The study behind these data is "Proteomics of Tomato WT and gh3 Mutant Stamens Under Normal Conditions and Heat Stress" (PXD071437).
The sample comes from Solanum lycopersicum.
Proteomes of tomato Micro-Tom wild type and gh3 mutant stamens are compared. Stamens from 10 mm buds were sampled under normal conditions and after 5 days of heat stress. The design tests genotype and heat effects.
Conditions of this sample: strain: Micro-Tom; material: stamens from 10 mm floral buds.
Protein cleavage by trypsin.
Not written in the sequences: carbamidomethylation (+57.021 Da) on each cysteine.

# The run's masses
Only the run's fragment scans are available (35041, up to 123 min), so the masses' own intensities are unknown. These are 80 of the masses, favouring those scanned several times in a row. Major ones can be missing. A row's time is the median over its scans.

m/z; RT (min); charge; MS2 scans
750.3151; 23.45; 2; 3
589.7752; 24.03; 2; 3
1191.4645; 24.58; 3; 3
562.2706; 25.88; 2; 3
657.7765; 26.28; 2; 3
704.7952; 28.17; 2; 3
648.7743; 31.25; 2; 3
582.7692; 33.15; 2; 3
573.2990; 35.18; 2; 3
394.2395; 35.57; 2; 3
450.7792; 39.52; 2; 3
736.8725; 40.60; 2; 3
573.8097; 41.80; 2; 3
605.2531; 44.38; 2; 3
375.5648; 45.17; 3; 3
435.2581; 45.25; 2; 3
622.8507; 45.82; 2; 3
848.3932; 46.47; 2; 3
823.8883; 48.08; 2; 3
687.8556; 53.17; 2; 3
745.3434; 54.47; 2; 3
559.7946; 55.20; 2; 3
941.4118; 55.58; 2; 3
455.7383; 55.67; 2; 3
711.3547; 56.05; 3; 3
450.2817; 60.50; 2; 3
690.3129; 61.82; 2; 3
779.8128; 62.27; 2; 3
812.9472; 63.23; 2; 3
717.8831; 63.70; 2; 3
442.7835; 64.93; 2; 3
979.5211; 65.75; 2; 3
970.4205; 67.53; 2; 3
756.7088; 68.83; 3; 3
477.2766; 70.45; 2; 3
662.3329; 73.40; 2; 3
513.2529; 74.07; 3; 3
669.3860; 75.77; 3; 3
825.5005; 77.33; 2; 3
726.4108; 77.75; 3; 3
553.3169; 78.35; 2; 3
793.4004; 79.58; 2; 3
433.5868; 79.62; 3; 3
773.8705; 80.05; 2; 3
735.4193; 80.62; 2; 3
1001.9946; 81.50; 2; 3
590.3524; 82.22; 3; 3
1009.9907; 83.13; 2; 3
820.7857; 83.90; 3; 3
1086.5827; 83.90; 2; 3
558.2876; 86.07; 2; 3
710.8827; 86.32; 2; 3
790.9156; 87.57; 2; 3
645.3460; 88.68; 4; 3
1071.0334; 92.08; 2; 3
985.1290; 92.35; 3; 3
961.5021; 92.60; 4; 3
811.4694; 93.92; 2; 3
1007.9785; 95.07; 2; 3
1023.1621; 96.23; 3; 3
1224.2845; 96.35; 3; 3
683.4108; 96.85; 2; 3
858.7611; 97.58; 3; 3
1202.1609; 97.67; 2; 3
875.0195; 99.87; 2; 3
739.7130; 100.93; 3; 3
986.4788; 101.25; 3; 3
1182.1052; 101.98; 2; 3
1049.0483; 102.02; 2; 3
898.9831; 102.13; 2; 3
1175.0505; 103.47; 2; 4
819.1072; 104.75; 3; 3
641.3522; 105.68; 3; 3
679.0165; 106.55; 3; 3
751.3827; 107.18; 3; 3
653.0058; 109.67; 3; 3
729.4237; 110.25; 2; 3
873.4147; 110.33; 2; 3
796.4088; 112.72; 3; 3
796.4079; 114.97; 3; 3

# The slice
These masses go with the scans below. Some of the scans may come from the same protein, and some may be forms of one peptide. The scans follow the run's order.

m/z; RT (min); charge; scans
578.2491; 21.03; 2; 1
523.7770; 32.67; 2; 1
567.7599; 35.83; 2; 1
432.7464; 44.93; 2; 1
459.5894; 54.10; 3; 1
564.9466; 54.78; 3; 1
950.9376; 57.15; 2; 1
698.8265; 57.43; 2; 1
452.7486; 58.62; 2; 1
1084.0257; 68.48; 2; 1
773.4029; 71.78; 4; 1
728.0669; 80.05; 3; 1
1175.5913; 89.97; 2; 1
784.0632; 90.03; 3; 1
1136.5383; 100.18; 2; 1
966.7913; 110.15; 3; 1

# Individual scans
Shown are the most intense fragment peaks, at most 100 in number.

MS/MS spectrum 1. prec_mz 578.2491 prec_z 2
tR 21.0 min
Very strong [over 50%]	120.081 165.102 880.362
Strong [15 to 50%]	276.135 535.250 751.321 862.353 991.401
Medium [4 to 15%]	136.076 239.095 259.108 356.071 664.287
Peptide call: FQESESSGER
Match probability: 90%
Source protein: Uncharacterized protein (LOC101261454, A0A3Q7EJU7)
Ion assignments: 120.081 = F immonium | 880.362 = y8 | 751.321 = y7 | 276.135 = b2 | 991.401 = y9-NH3 | 535.250 = y5 | 862.353 = y8-H2O | 259.108 = b2-NH3 | 664.287 = y6

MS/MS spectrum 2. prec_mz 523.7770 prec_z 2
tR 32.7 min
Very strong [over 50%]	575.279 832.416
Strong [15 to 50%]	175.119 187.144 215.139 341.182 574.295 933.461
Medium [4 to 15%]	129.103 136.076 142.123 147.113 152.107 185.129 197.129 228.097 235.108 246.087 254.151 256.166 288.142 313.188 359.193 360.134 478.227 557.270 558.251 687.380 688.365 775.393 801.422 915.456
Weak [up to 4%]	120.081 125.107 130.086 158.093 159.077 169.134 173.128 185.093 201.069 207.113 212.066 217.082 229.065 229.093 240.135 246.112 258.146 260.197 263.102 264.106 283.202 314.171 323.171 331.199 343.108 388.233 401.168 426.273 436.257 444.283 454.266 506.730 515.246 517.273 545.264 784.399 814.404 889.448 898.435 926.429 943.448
Peptide call: LTGSIPSSER
Match probability: 99%
Source protein: Uncharacterized protein (LOC101261454, A0A3Q7EJU7)
Ion assignments: 575.279 = y5 | 832.416 = y8 | 187.144 = a2 | 933.461 = y9 | 175.119 = y1 | 341.182 = b4-H2O | 215.139 = b2 | 558.251 = y5-NH3 | 688.365 = y6 | 775.393 = y7 | 254.151 = b3-H2O | 915.456 = y9-H2O | 288.142 = y5++ | 359.193 = b4 | 197.129 = b2-H2O | 557.270 = y5-H2O | 478.227 = y4 | 240.135 = int(GSI-H2O) | 331.199 = a4 | 814.404 = y8-H2O | 158.093 = y1-NH3 | 159.077 = int(TG) | 401.168 = int(PSSE) | 258.146 = int(GSI) | 185.093 = int(PS) | 217.082 = int(SE) | 454.266 = b5-H2O

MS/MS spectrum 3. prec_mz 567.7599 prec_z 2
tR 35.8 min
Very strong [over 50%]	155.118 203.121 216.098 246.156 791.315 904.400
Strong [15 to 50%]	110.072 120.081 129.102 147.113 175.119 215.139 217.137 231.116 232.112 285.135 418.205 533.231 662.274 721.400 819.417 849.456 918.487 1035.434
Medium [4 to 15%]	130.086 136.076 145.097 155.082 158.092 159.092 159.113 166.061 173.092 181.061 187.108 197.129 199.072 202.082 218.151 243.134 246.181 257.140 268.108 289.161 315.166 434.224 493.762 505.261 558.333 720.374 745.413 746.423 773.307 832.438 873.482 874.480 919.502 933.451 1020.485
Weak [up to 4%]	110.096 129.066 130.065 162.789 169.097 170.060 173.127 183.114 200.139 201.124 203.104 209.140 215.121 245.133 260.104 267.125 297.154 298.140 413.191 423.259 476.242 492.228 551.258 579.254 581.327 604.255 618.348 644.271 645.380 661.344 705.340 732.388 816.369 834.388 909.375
Peptide call: VMLEEDGDAR
Match probability: 99%
Source protein: Uncharacterized protein (LOC101261454, A0A3Q7EJU7)
Ion assignments: 203.121 = a2 | 904.400 = y8 | 246.156 = y2 | 791.315 = y7 | 231.116 = b2 | 662.274 = y6 | 418.205 = y4 | 175.119 = y1 | 215.139 = int(LE-CO) | 533.231 = y5 | 217.137 = int(ML-CO) | 1035.434 = y9 | 243.134 = int(LE) | 773.307 = y7-H2O | 158.092 = y1-NH3 | 245.133 = int(ML)
Apparently also in the isolation window: FHQYQVVGR [z=2] - 285.135 = b2 | 413.191 = b3 | 558.333 = y5 | 721.400 = y6 | 849.456 = y7

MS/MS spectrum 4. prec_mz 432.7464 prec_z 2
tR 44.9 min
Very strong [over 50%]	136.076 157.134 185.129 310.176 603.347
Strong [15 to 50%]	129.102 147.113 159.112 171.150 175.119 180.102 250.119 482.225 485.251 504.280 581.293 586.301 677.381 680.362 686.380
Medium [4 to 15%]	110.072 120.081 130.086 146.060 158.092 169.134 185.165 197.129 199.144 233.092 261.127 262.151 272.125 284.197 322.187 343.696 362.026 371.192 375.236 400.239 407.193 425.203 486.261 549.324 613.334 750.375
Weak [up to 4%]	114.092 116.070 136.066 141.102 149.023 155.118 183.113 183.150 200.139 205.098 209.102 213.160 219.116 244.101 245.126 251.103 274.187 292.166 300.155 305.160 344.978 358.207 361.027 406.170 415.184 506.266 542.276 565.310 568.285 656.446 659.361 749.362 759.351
Peptide call: ALVVGDYK
Match probability: 99%
Source protein: Uncharacterized protein (LOC101261454, A0A3Q7EJU7)
Ion assignments: 157.134 = a2 | 136.076 = Y immonium | 310.176 = y2 | 185.129 = b2 | 680.362 = y6 | 581.293 = y5 | 129.102 = y1-H2O | 482.225 = y4 | 147.113 = y1 | 171.150 = int(VV-CO) | 272.125 = int(VGD) | 407.193 = y3-H2O | 130.086 = y1-NH3 | 199.144 = int(VV) | 425.203 = y3 | 371.192 = int(VVGD) | 284.197 = b3 | 185.165 = int(LV-CO) | 292.166 = y2-H2O | 213.160 = int(LV)

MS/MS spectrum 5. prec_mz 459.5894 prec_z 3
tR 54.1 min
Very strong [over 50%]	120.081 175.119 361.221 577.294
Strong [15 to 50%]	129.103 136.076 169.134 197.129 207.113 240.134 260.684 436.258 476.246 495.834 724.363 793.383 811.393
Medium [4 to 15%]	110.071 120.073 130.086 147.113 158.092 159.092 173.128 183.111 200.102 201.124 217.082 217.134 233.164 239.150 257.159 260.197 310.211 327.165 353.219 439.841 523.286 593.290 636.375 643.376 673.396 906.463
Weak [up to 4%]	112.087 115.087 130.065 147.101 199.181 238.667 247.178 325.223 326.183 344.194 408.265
Peptide call: QKPVISFTDSVR
Match probability: 99%
Source protein: Uncharacterized protein (LOC101261454, A0A3Q7EJU7)
Ion assignments: 120.081 = b2-H2O++ | 577.294 = y5 | 361.221 = y3 | 175.119 = y1 | 811.393 = y7 | 476.246 = y4 | 169.134 = int(PV-CO) | 724.363 = y6 | 197.129 = int(PV) | 436.258 = b4-NH3 | 793.383 = y7-H2O | 240.134 = b2-NH3 | 239.150 = b2-H2O | 257.159 = b2 | 158.092 = y1-NH3 | 310.211 = int(PVI) | 173.128 = int(IS-CO) | 906.463 = y8-H2O | 201.124 = int(IS) | 217.082 = int(TD) | 183.111 = int(IS-H2O) | 636.375 = b6-NH3 | 344.194 = y3-NH3 | 325.223 = int(KPV) | 112.087 = R-NH3 immonium

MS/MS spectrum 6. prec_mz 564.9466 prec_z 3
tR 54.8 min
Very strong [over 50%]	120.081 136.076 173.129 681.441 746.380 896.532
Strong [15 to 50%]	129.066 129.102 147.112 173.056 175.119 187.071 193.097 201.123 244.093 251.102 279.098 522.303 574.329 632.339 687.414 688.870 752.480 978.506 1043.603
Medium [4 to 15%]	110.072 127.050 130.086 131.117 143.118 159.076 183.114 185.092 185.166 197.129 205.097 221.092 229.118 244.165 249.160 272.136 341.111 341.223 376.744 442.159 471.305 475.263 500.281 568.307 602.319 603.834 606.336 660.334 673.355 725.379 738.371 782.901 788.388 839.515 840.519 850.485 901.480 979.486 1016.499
Peptide call: AGDGEGYFGSAPLRAPK
Match probability: 90%
Source protein: Uncharacterized protein (LOC101261454, A0A3Q7EJU7)
Ion assignments: 136.076 = Y immonium | 681.441 = y6 | 896.532 = y9 | 120.081 = F immonium | 1043.603 = y10 | 129.102 = y1-H2O | 244.093 = b3 | 632.339 = y12++ | 129.066 = b2 | 522.303 = y10++ | 187.071 = int(GE) | 752.480 = y7 | 173.056 = int(GD) | 147.112 = y1 | 193.097 = int(GY-CO) | 341.223 = y6++ | 244.165 = y2 | 839.515 = y8 | 130.086 = y1-NH3 | 471.305 = y4 | 725.379 = y14++ | 221.092 = int(GY) | 376.744 = y7++ | 603.834 = y11++ | 782.901 = y15++ | 159.076 = int(SA) | 205.097 = int(FG)

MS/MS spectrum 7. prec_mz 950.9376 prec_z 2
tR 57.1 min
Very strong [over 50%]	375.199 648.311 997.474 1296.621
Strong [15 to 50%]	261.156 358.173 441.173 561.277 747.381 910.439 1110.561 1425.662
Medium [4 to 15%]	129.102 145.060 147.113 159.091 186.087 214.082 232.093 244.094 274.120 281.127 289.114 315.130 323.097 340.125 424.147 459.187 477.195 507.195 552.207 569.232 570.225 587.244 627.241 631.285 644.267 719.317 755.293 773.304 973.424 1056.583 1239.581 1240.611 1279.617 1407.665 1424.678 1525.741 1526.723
Peptide call: GSGSSTQGEISYVSWNNK
Match probability: 98%
Source protein: Uncharacterized protein (LOC101261454, A0A3Q7EJU7)
Ion assignments: 648.311 = y5 | 1296.621 = y11 | 997.474 = y8 | 375.199 = y3 | 561.277 = y4 | 1110.561 = y9 | 747.381 = y6 | 910.439 = y7 | 261.156 = y2 | 358.173 = y3-NH3 | 1424.678 = y12 | 1407.665 = y12-NH3 | 145.060 = b2 | 1525.741 = y13 | 631.285 = y5-NH3 | 773.304 = b9-H2O | 214.082 = int(SGS-H2O) | 459.187 = b6-H2O | 129.102 = y1-H2O | 644.267 = b8-H2O | 274.120 = int(SW) | 289.114 = b4 | 973.424 = b11-H2O | 159.091 = W immonium | 477.195 = b6 | 587.244 = b7-H2O | 232.093 = int(SGS) | 147.113 = y1 | 186.087 = int(QG) | 315.130 = int(QGE)

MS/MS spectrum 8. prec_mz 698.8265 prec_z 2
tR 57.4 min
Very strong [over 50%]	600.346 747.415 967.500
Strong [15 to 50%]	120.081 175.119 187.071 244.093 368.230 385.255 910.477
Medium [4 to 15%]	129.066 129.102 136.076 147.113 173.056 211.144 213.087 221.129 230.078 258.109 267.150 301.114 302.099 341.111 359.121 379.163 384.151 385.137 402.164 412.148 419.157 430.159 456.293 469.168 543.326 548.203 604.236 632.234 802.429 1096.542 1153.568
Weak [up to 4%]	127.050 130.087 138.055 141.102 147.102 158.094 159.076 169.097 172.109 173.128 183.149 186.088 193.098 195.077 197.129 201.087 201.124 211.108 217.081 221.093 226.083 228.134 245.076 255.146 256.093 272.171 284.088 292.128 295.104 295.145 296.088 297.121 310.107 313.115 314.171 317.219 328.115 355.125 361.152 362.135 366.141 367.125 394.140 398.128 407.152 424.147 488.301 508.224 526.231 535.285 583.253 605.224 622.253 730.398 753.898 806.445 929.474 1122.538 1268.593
Relative to scan 6, the neutral mass is about 296.18 Da lighter. Shared peaks include scan 6's b2 and b3. Shifted by that mass: scan 6's y4 to 175.119 (y1 here), y6 to 385.255 (y3 here), y7 to 456.293 (y4 here), y8 to 543.326 (y5 here), y9 to 600.346 (y6 here).
Peptide call: AGDGEGYFGSAPLR
Match probability: 99%
Source protein: Uncharacterized protein (LOC101261454, A0A3Q7EJU7)
Ion assignments: 747.415 = y7 | 967.500 = y9 | 600.346 = y6 | 910.477 = y8 | 385.255 = y3 | 120.081 = F immonium | 244.093 = b3 | 368.230 = y3-NH3 | 187.071 = int(GE) | 175.119 = y1 | 1096.542 = y10 | 456.293 = y4 | 1153.568 = y11 | 136.076 = Y immonium | 543.326 = y5 | 230.078 = int(GDG) | 129.066 = b2 | 301.114 = b4 | 632.234 = b7-H2O | 302.099 = int(DGE) | 359.121 = int(GDGE) | 469.168 = b6-H2O | 430.159 = b5 | 173.056 = int(GD) | 402.164 = a5 | 412.148 = b5-H2O | 211.144 = int(PL) | 159.076 = int(SA) | 284.088 = int(DGE-H2O) | 193.098 = int(GY-CO) | 1268.593 = y12 | 183.149 = int(PL-CO) | 221.093 = int(GY) | 226.083 = b3-H2O | 169.097 = int(AP) | 158.094 = y1-NH3 | 292.128 = int(FGS) | 141.102 = int(AP-CO)

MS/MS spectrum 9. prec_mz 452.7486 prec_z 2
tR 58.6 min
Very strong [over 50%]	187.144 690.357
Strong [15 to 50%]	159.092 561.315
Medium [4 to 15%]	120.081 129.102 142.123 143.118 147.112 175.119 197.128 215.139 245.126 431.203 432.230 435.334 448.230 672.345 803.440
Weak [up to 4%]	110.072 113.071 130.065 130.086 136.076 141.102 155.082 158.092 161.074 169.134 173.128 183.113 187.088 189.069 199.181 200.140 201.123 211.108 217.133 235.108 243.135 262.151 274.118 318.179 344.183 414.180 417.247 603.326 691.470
Peptide call: TIEIWSR
Match probability: 99%
Source protein: Uncharacterized protein (LOC101261454, A0A3Q7EJU7)
Ion assignments: 187.144 = a2 | 690.357 = y5 | 561.315 = y4 | 159.092 = W immonium | 215.139 = b2 | 448.230 = y3 | 175.119 = y1 | 672.345 = y5-H2O | 431.203 = y3-NH3 | 197.128 = b2-H2O | 245.126 = y2-NH3 | 803.440 = y6 | 262.151 = y2 | 344.183 = b3 | 243.135 = int(IE) | 274.118 = int(WS) | 158.092 = y1-NH3

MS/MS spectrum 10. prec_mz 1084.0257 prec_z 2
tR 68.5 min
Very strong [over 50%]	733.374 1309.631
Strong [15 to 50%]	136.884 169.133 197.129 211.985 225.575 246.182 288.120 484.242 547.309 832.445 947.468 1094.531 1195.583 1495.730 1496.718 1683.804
Peptide call: ADTPVSTSVNTFDVGESVDVK
Match probability: 99%
Source protein: Uncharacterized protein (LOC101261454, A0A3Q7EJU7)
Ion assignments: 1309.631 = y12 | 733.374 = y7 | 947.468 = y9 | 246.182 = y2 | 832.445 = y8 | 169.133 = int(PV-CO) | 1683.804 = y16 | 1195.583 = y11 | 197.129 = int(PV) | 547.309 = y5 | 1495.730 = y14 | 484.242 = b5 | 1094.531 = y10 | 288.120 = b3

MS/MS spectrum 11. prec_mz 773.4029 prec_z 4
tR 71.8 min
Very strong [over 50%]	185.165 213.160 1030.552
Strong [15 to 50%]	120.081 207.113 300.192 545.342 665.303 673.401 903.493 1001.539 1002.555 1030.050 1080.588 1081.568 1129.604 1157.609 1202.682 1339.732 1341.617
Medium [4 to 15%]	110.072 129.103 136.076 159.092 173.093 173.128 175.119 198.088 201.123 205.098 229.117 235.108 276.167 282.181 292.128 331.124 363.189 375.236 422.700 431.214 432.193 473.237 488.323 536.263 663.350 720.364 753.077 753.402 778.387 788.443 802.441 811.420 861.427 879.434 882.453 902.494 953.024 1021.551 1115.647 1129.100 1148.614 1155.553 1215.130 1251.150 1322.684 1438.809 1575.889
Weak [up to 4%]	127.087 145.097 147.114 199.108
Peptide call: LVSFGSADGPTGPTEVHVHSIVTEQGLVTR
Match probability: 99%
Source protein: Uncharacterized protein (LOC101261454, A0A3Q7EJU7)
Ion assignments: 185.165 = a2 | 1030.552 = y19++ iso1 | 213.160 = b2 | 903.493 = y8 | 1002.555 = y9 | 207.113 = int(SF-CO) | 1339.732 = y12 | 1030.050 = y19++ | 1001.539 = y18++ | 673.401 = y6 | 1157.609 = y22++ | 1202.682 = y11 | 545.342 = y5 | 120.081 = F immonium | 1080.588 = y20++ | 1129.604 = y21++ iso1 | 300.192 = b3 | 1215.130 = y23++ | 282.181 = b3-H2O | 802.441 = y7 | 276.167 = y2 | 1129.100 = y21++ | 375.236 = y3 | 292.128 = int(SFG) | 1021.551 = y19-NH3++ | 1438.809 = y13 | 201.123 = int(SI) | 1575.889 = y14 | 1115.647 = y10 | 753.077 = y21+++ | 235.108 = int(SF) | 1148.614 = y22-H2O++ | 331.124 = int(GSAD) | 720.364 = y28++++ | 1322.684 = y26++ | 488.323 = y4 | 902.494 = y16++ | 788.443 = y14++ | 953.024 = y17++ | 663.350 = int(PTEVHV) | 175.119 = y1 | 229.117 = int(EV) | 110.072 = H immonium | 173.128 = int(SI-CO) | 205.098 = int(FG) | 199.108 = int(PT)
Apparently also in the isolation window: HAGDLGNITVGEDGTASFTITDK [z=3] - 147.114 = y1 | 363.189 = y3 | 665.303 = b7 | 778.387 = b8 | 811.420 = y7 | 879.434 = b9 | 882.453 = y8 | 1155.553 = y11 | 1341.617 = y13

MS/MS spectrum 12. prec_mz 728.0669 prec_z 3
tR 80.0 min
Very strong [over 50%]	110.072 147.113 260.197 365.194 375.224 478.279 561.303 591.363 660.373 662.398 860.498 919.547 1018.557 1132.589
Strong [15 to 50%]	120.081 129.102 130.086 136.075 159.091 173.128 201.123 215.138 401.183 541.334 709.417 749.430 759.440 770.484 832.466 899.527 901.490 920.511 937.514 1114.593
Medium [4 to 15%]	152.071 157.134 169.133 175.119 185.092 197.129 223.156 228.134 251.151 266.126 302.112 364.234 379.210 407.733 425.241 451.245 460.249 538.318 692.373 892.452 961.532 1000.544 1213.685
Peptide call: VQHILASTSLNGTTVVWDLK
Match probability: 99%
Source protein: Uncharacterized protein (LOC101261454, A0A3Q7EJU7)
Ion assignments: 561.303 = y4 | 660.373 = y5 | 260.197 = y2 | 365.194 = b3 | 662.398 = b6 | 478.279 = b4 | 110.072 = H immonium | 1018.557 = y9 | 147.113 = y1 | 375.224 = y3 | 591.363 = b5 | 759.440 = y6 | 129.102 = y1-H2O | 749.430 = b7 | 173.128 = int(SL-CO) | 201.123 = int(SL) | 1114.593 = y10-H2O | 130.086 = y1-NH3 | 159.091 = W immonium | 401.183 = int(VWD) | 832.466 = b8-H2O | 937.514 = b9 | 223.156 = int(HI-CO) | 251.151 = int(HI) | 228.134 = b2 | 961.532 = y8 | 1000.544 = y9-H2O | 460.249 = b9-H2O++ | 266.126 = int(QH) | 379.210 = int(QHI) | 364.234 = int(HIL) | 302.112 = int(WD)

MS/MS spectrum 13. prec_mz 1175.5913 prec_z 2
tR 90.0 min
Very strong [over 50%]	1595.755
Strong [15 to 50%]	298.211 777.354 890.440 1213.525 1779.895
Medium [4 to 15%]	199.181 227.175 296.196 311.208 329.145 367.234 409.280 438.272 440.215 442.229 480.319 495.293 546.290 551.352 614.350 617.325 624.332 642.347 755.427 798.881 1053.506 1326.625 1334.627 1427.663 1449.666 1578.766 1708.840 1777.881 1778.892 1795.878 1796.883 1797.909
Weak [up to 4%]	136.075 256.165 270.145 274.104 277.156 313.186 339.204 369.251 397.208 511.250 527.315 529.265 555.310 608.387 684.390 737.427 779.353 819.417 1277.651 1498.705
Peptide call: LLAAGESLPATLCYICAGNIDK
Match probability: 99%
Source protein: Uncharacterized protein (LOC101261454, A0A3Q7EJU7)
Ion assignments: 1595.755 = y14 | 777.354 = y7 | 1779.895 = y16-H2O iso2 | 1213.525 = y10 | 298.211 = b3 | 890.440 = y8 | 624.332 = b7-H2O | 227.175 = b2 | 642.347 = b7 | 617.325 = y6 | 546.290 = y5 | 1778.892 = y16-H2O iso1 | 1708.840 = y15 | 1796.883 = y16 iso1 | 1777.881 = y16-H2O | 1053.506 = y9 | 1795.878 = y16 | 1427.663 = y12 | 329.145 = int(AAGE) | 755.427 = b8 | 614.350 = a7 | 199.181 = a2 | 1326.625 = y11 | 527.315 = a6 | 369.251 = b4 | 270.145 = int(PAT) | 1498.705 = y13 | 529.265 = y5-NH3 | 277.156 = int(YI) | 313.186 = int(LAAG) | 256.165 = int(LAA) | 737.427 = b8-H2O | 555.310 = b6 | 274.104 = int(GES) | 136.075 = Y immonium

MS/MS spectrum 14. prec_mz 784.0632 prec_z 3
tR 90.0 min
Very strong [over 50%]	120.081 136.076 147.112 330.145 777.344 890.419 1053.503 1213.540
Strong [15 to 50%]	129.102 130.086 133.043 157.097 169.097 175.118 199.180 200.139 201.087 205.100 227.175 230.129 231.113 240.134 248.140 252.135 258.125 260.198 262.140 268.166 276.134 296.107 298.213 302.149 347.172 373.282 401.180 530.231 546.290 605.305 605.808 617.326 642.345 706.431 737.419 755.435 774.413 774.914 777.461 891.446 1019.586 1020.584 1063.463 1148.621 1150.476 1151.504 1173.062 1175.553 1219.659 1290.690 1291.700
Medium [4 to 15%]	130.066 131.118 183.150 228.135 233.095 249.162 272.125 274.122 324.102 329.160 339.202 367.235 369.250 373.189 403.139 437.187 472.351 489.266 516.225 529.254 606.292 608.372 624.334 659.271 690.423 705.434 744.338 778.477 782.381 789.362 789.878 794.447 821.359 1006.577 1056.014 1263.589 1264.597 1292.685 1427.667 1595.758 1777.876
The same neutral mass as scan 13, in a different charge state and at about the same time. Recurring here: that scan's b7, b8, y5, y6, y9, y10, y12 and y14.
Peptide call: LLAAGESLPATLCYICAGNIDK
Match probability: 99%
Source protein: Uncharacterized protein (LOC101261454, A0A3Q7EJU7)
Ion assignments: 136.076 = Y immonium | 1213.540 = y10 | 1053.503 = y9 | 147.112 = y1 | 227.175 = b2 | 199.180 = a2 | 133.043 = C(cam) immonium | 546.290 = y5 | 129.102 = y1-H2O | 755.435 = b8 | 617.326 = y6 | 262.140 = y2 | 298.213 = b3 | 737.419 = b8-H2O | 642.345 = b7 | 130.086 = y1-NH3 | 437.187 = int(LCY) | 1595.758 = y14 | 489.266 = y4 | 403.139 = int(CAGN) | 1427.667 = y12 | 1777.876 = y16-H2O | 369.250 = b4 | 624.334 = b7-H2O
Apparently also in the isolation window: QFAAEEISSMVLIK [z=2] - 260.198 = y2 | 276.134 = b2 | 347.172 = b3 | 373.282 = y3 | 472.351 = y4 | 690.423 = y6 | 1019.586 = y9 | 1148.621 = y10 | 1219.659 = y11 | 1290.690 = y12

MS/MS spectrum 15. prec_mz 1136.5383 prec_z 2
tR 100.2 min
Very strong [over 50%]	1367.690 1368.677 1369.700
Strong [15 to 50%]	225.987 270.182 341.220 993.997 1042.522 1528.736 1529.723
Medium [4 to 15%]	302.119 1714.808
Peptide call: GVIAMSWCPLDSSYLLTCAK
Match probability: 60%
Source protein: Uncharacterized protein (LOC101261454, A0A3Q7EJU7), if the peptide is right
Ion assignments: 1367.690 = y12 | 341.220 = b4 | 270.182 = b3 | 1042.522 = y9

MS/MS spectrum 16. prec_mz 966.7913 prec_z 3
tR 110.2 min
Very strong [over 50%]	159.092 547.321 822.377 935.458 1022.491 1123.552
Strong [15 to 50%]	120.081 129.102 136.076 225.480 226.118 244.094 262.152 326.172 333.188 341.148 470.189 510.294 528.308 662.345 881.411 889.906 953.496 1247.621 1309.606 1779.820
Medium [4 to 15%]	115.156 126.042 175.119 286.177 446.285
Peptide call: ETLALLCTFAPQDEWTSLCDTLASR
Match probability: 99%
Source protein: Uncharacterized protein (LOC101261454, A0A3Q7EJU7)
Ion assignments: 822.377 = y7 | 1123.552 = y10 | 1022.491 = y9 | 159.092 = W immonium | 547.321 = y5 | 935.458 = y8 | 889.906 = y15++ | 1309.606 = y11 | 341.148 = int(PQD) | 662.345 = y6 | 333.188 = y3 | 510.294 = b5-H2O | 244.094 = int(QD) | 470.189 = int(PQDE) | 120.081 = F immonium | 326.172 = b3-H2O | 262.152 = y2 | 528.308 = b5 | 226.118 = int(PQ) | 175.119 = y1 | 286.177 = int(TLA)

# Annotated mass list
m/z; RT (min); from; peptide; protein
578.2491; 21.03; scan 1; FQESESSGER; Uncharacterized protein (A0A3Q7EJU7)
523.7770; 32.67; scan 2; LTGSIPSSER; Uncharacterized protein (A0A3Q7EJU7)
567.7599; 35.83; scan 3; VMLEEDGDAR; Uncharacterized protein (A0A3Q7EJU7)
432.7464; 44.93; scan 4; ALVVGDYK; Uncharacterized protein (A0A3Q7EJU7)
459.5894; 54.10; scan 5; QKPVISFTDSVR; Uncharacterized protein (A0A3Q7EJU7)
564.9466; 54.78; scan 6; AGDGEGYFGSAPLRAPK; Uncharacterized protein (A0A3Q7EJU7)
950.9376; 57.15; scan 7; GSGSSTQGEISYVSWNNK; Uncharacterized protein (A0A3Q7EJU7)
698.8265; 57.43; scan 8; AGDGEGYFGSAPLR; Uncharacterized protein (A0A3Q7EJU7)
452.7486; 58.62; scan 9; TIEIWSR; Uncharacterized protein (A0A3Q7EJU7)
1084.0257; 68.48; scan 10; ADTPVSTSVNTFDVGESVDVK; Uncharacterized protein (A0A3Q7EJU7)
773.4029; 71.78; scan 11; LVSFGSADGPTGPTEVHVHSIVTEQGLVTR; Uncharacterized protein (A0A3Q7EJU7)
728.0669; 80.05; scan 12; VQHILASTSLNGTTVVWDLK; Uncharacterized protein (A0A3Q7EJU7)
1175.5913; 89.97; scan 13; LLAAGESLPATLCYICAGNIDK; Uncharacterized protein (A0A3Q7EJU7)
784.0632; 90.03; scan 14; LLAAGESLPATLCYICAGNIDK; Uncharacterized protein (A0A3Q7EJU7)
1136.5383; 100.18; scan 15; GVIAMSWCPLDSSYLLTCAK (uncertain); Uncharacterized protein (A0A3Q7EJU7), if the peptide is right
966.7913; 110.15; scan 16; ETLALLCTFAPQDEWTSLCDTLASR; Uncharacterized protein (A0A3Q7EJU7)

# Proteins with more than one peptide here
- Scans 1, 2, 3, 4, 5, 6, 7, 8, 9, 10, 11, 12, 13, 14 and 16: 14 peptides of Uncharacterized protein (LOC101261454, A0A3Q7EJU7). These scans cover residues 57-66, 168-205, 207-218, 344-360, 377-406, 430-439, 447-456, 522-542, 566-573 and 641-694 of its 1124 residues. Scan 15 may belong here too.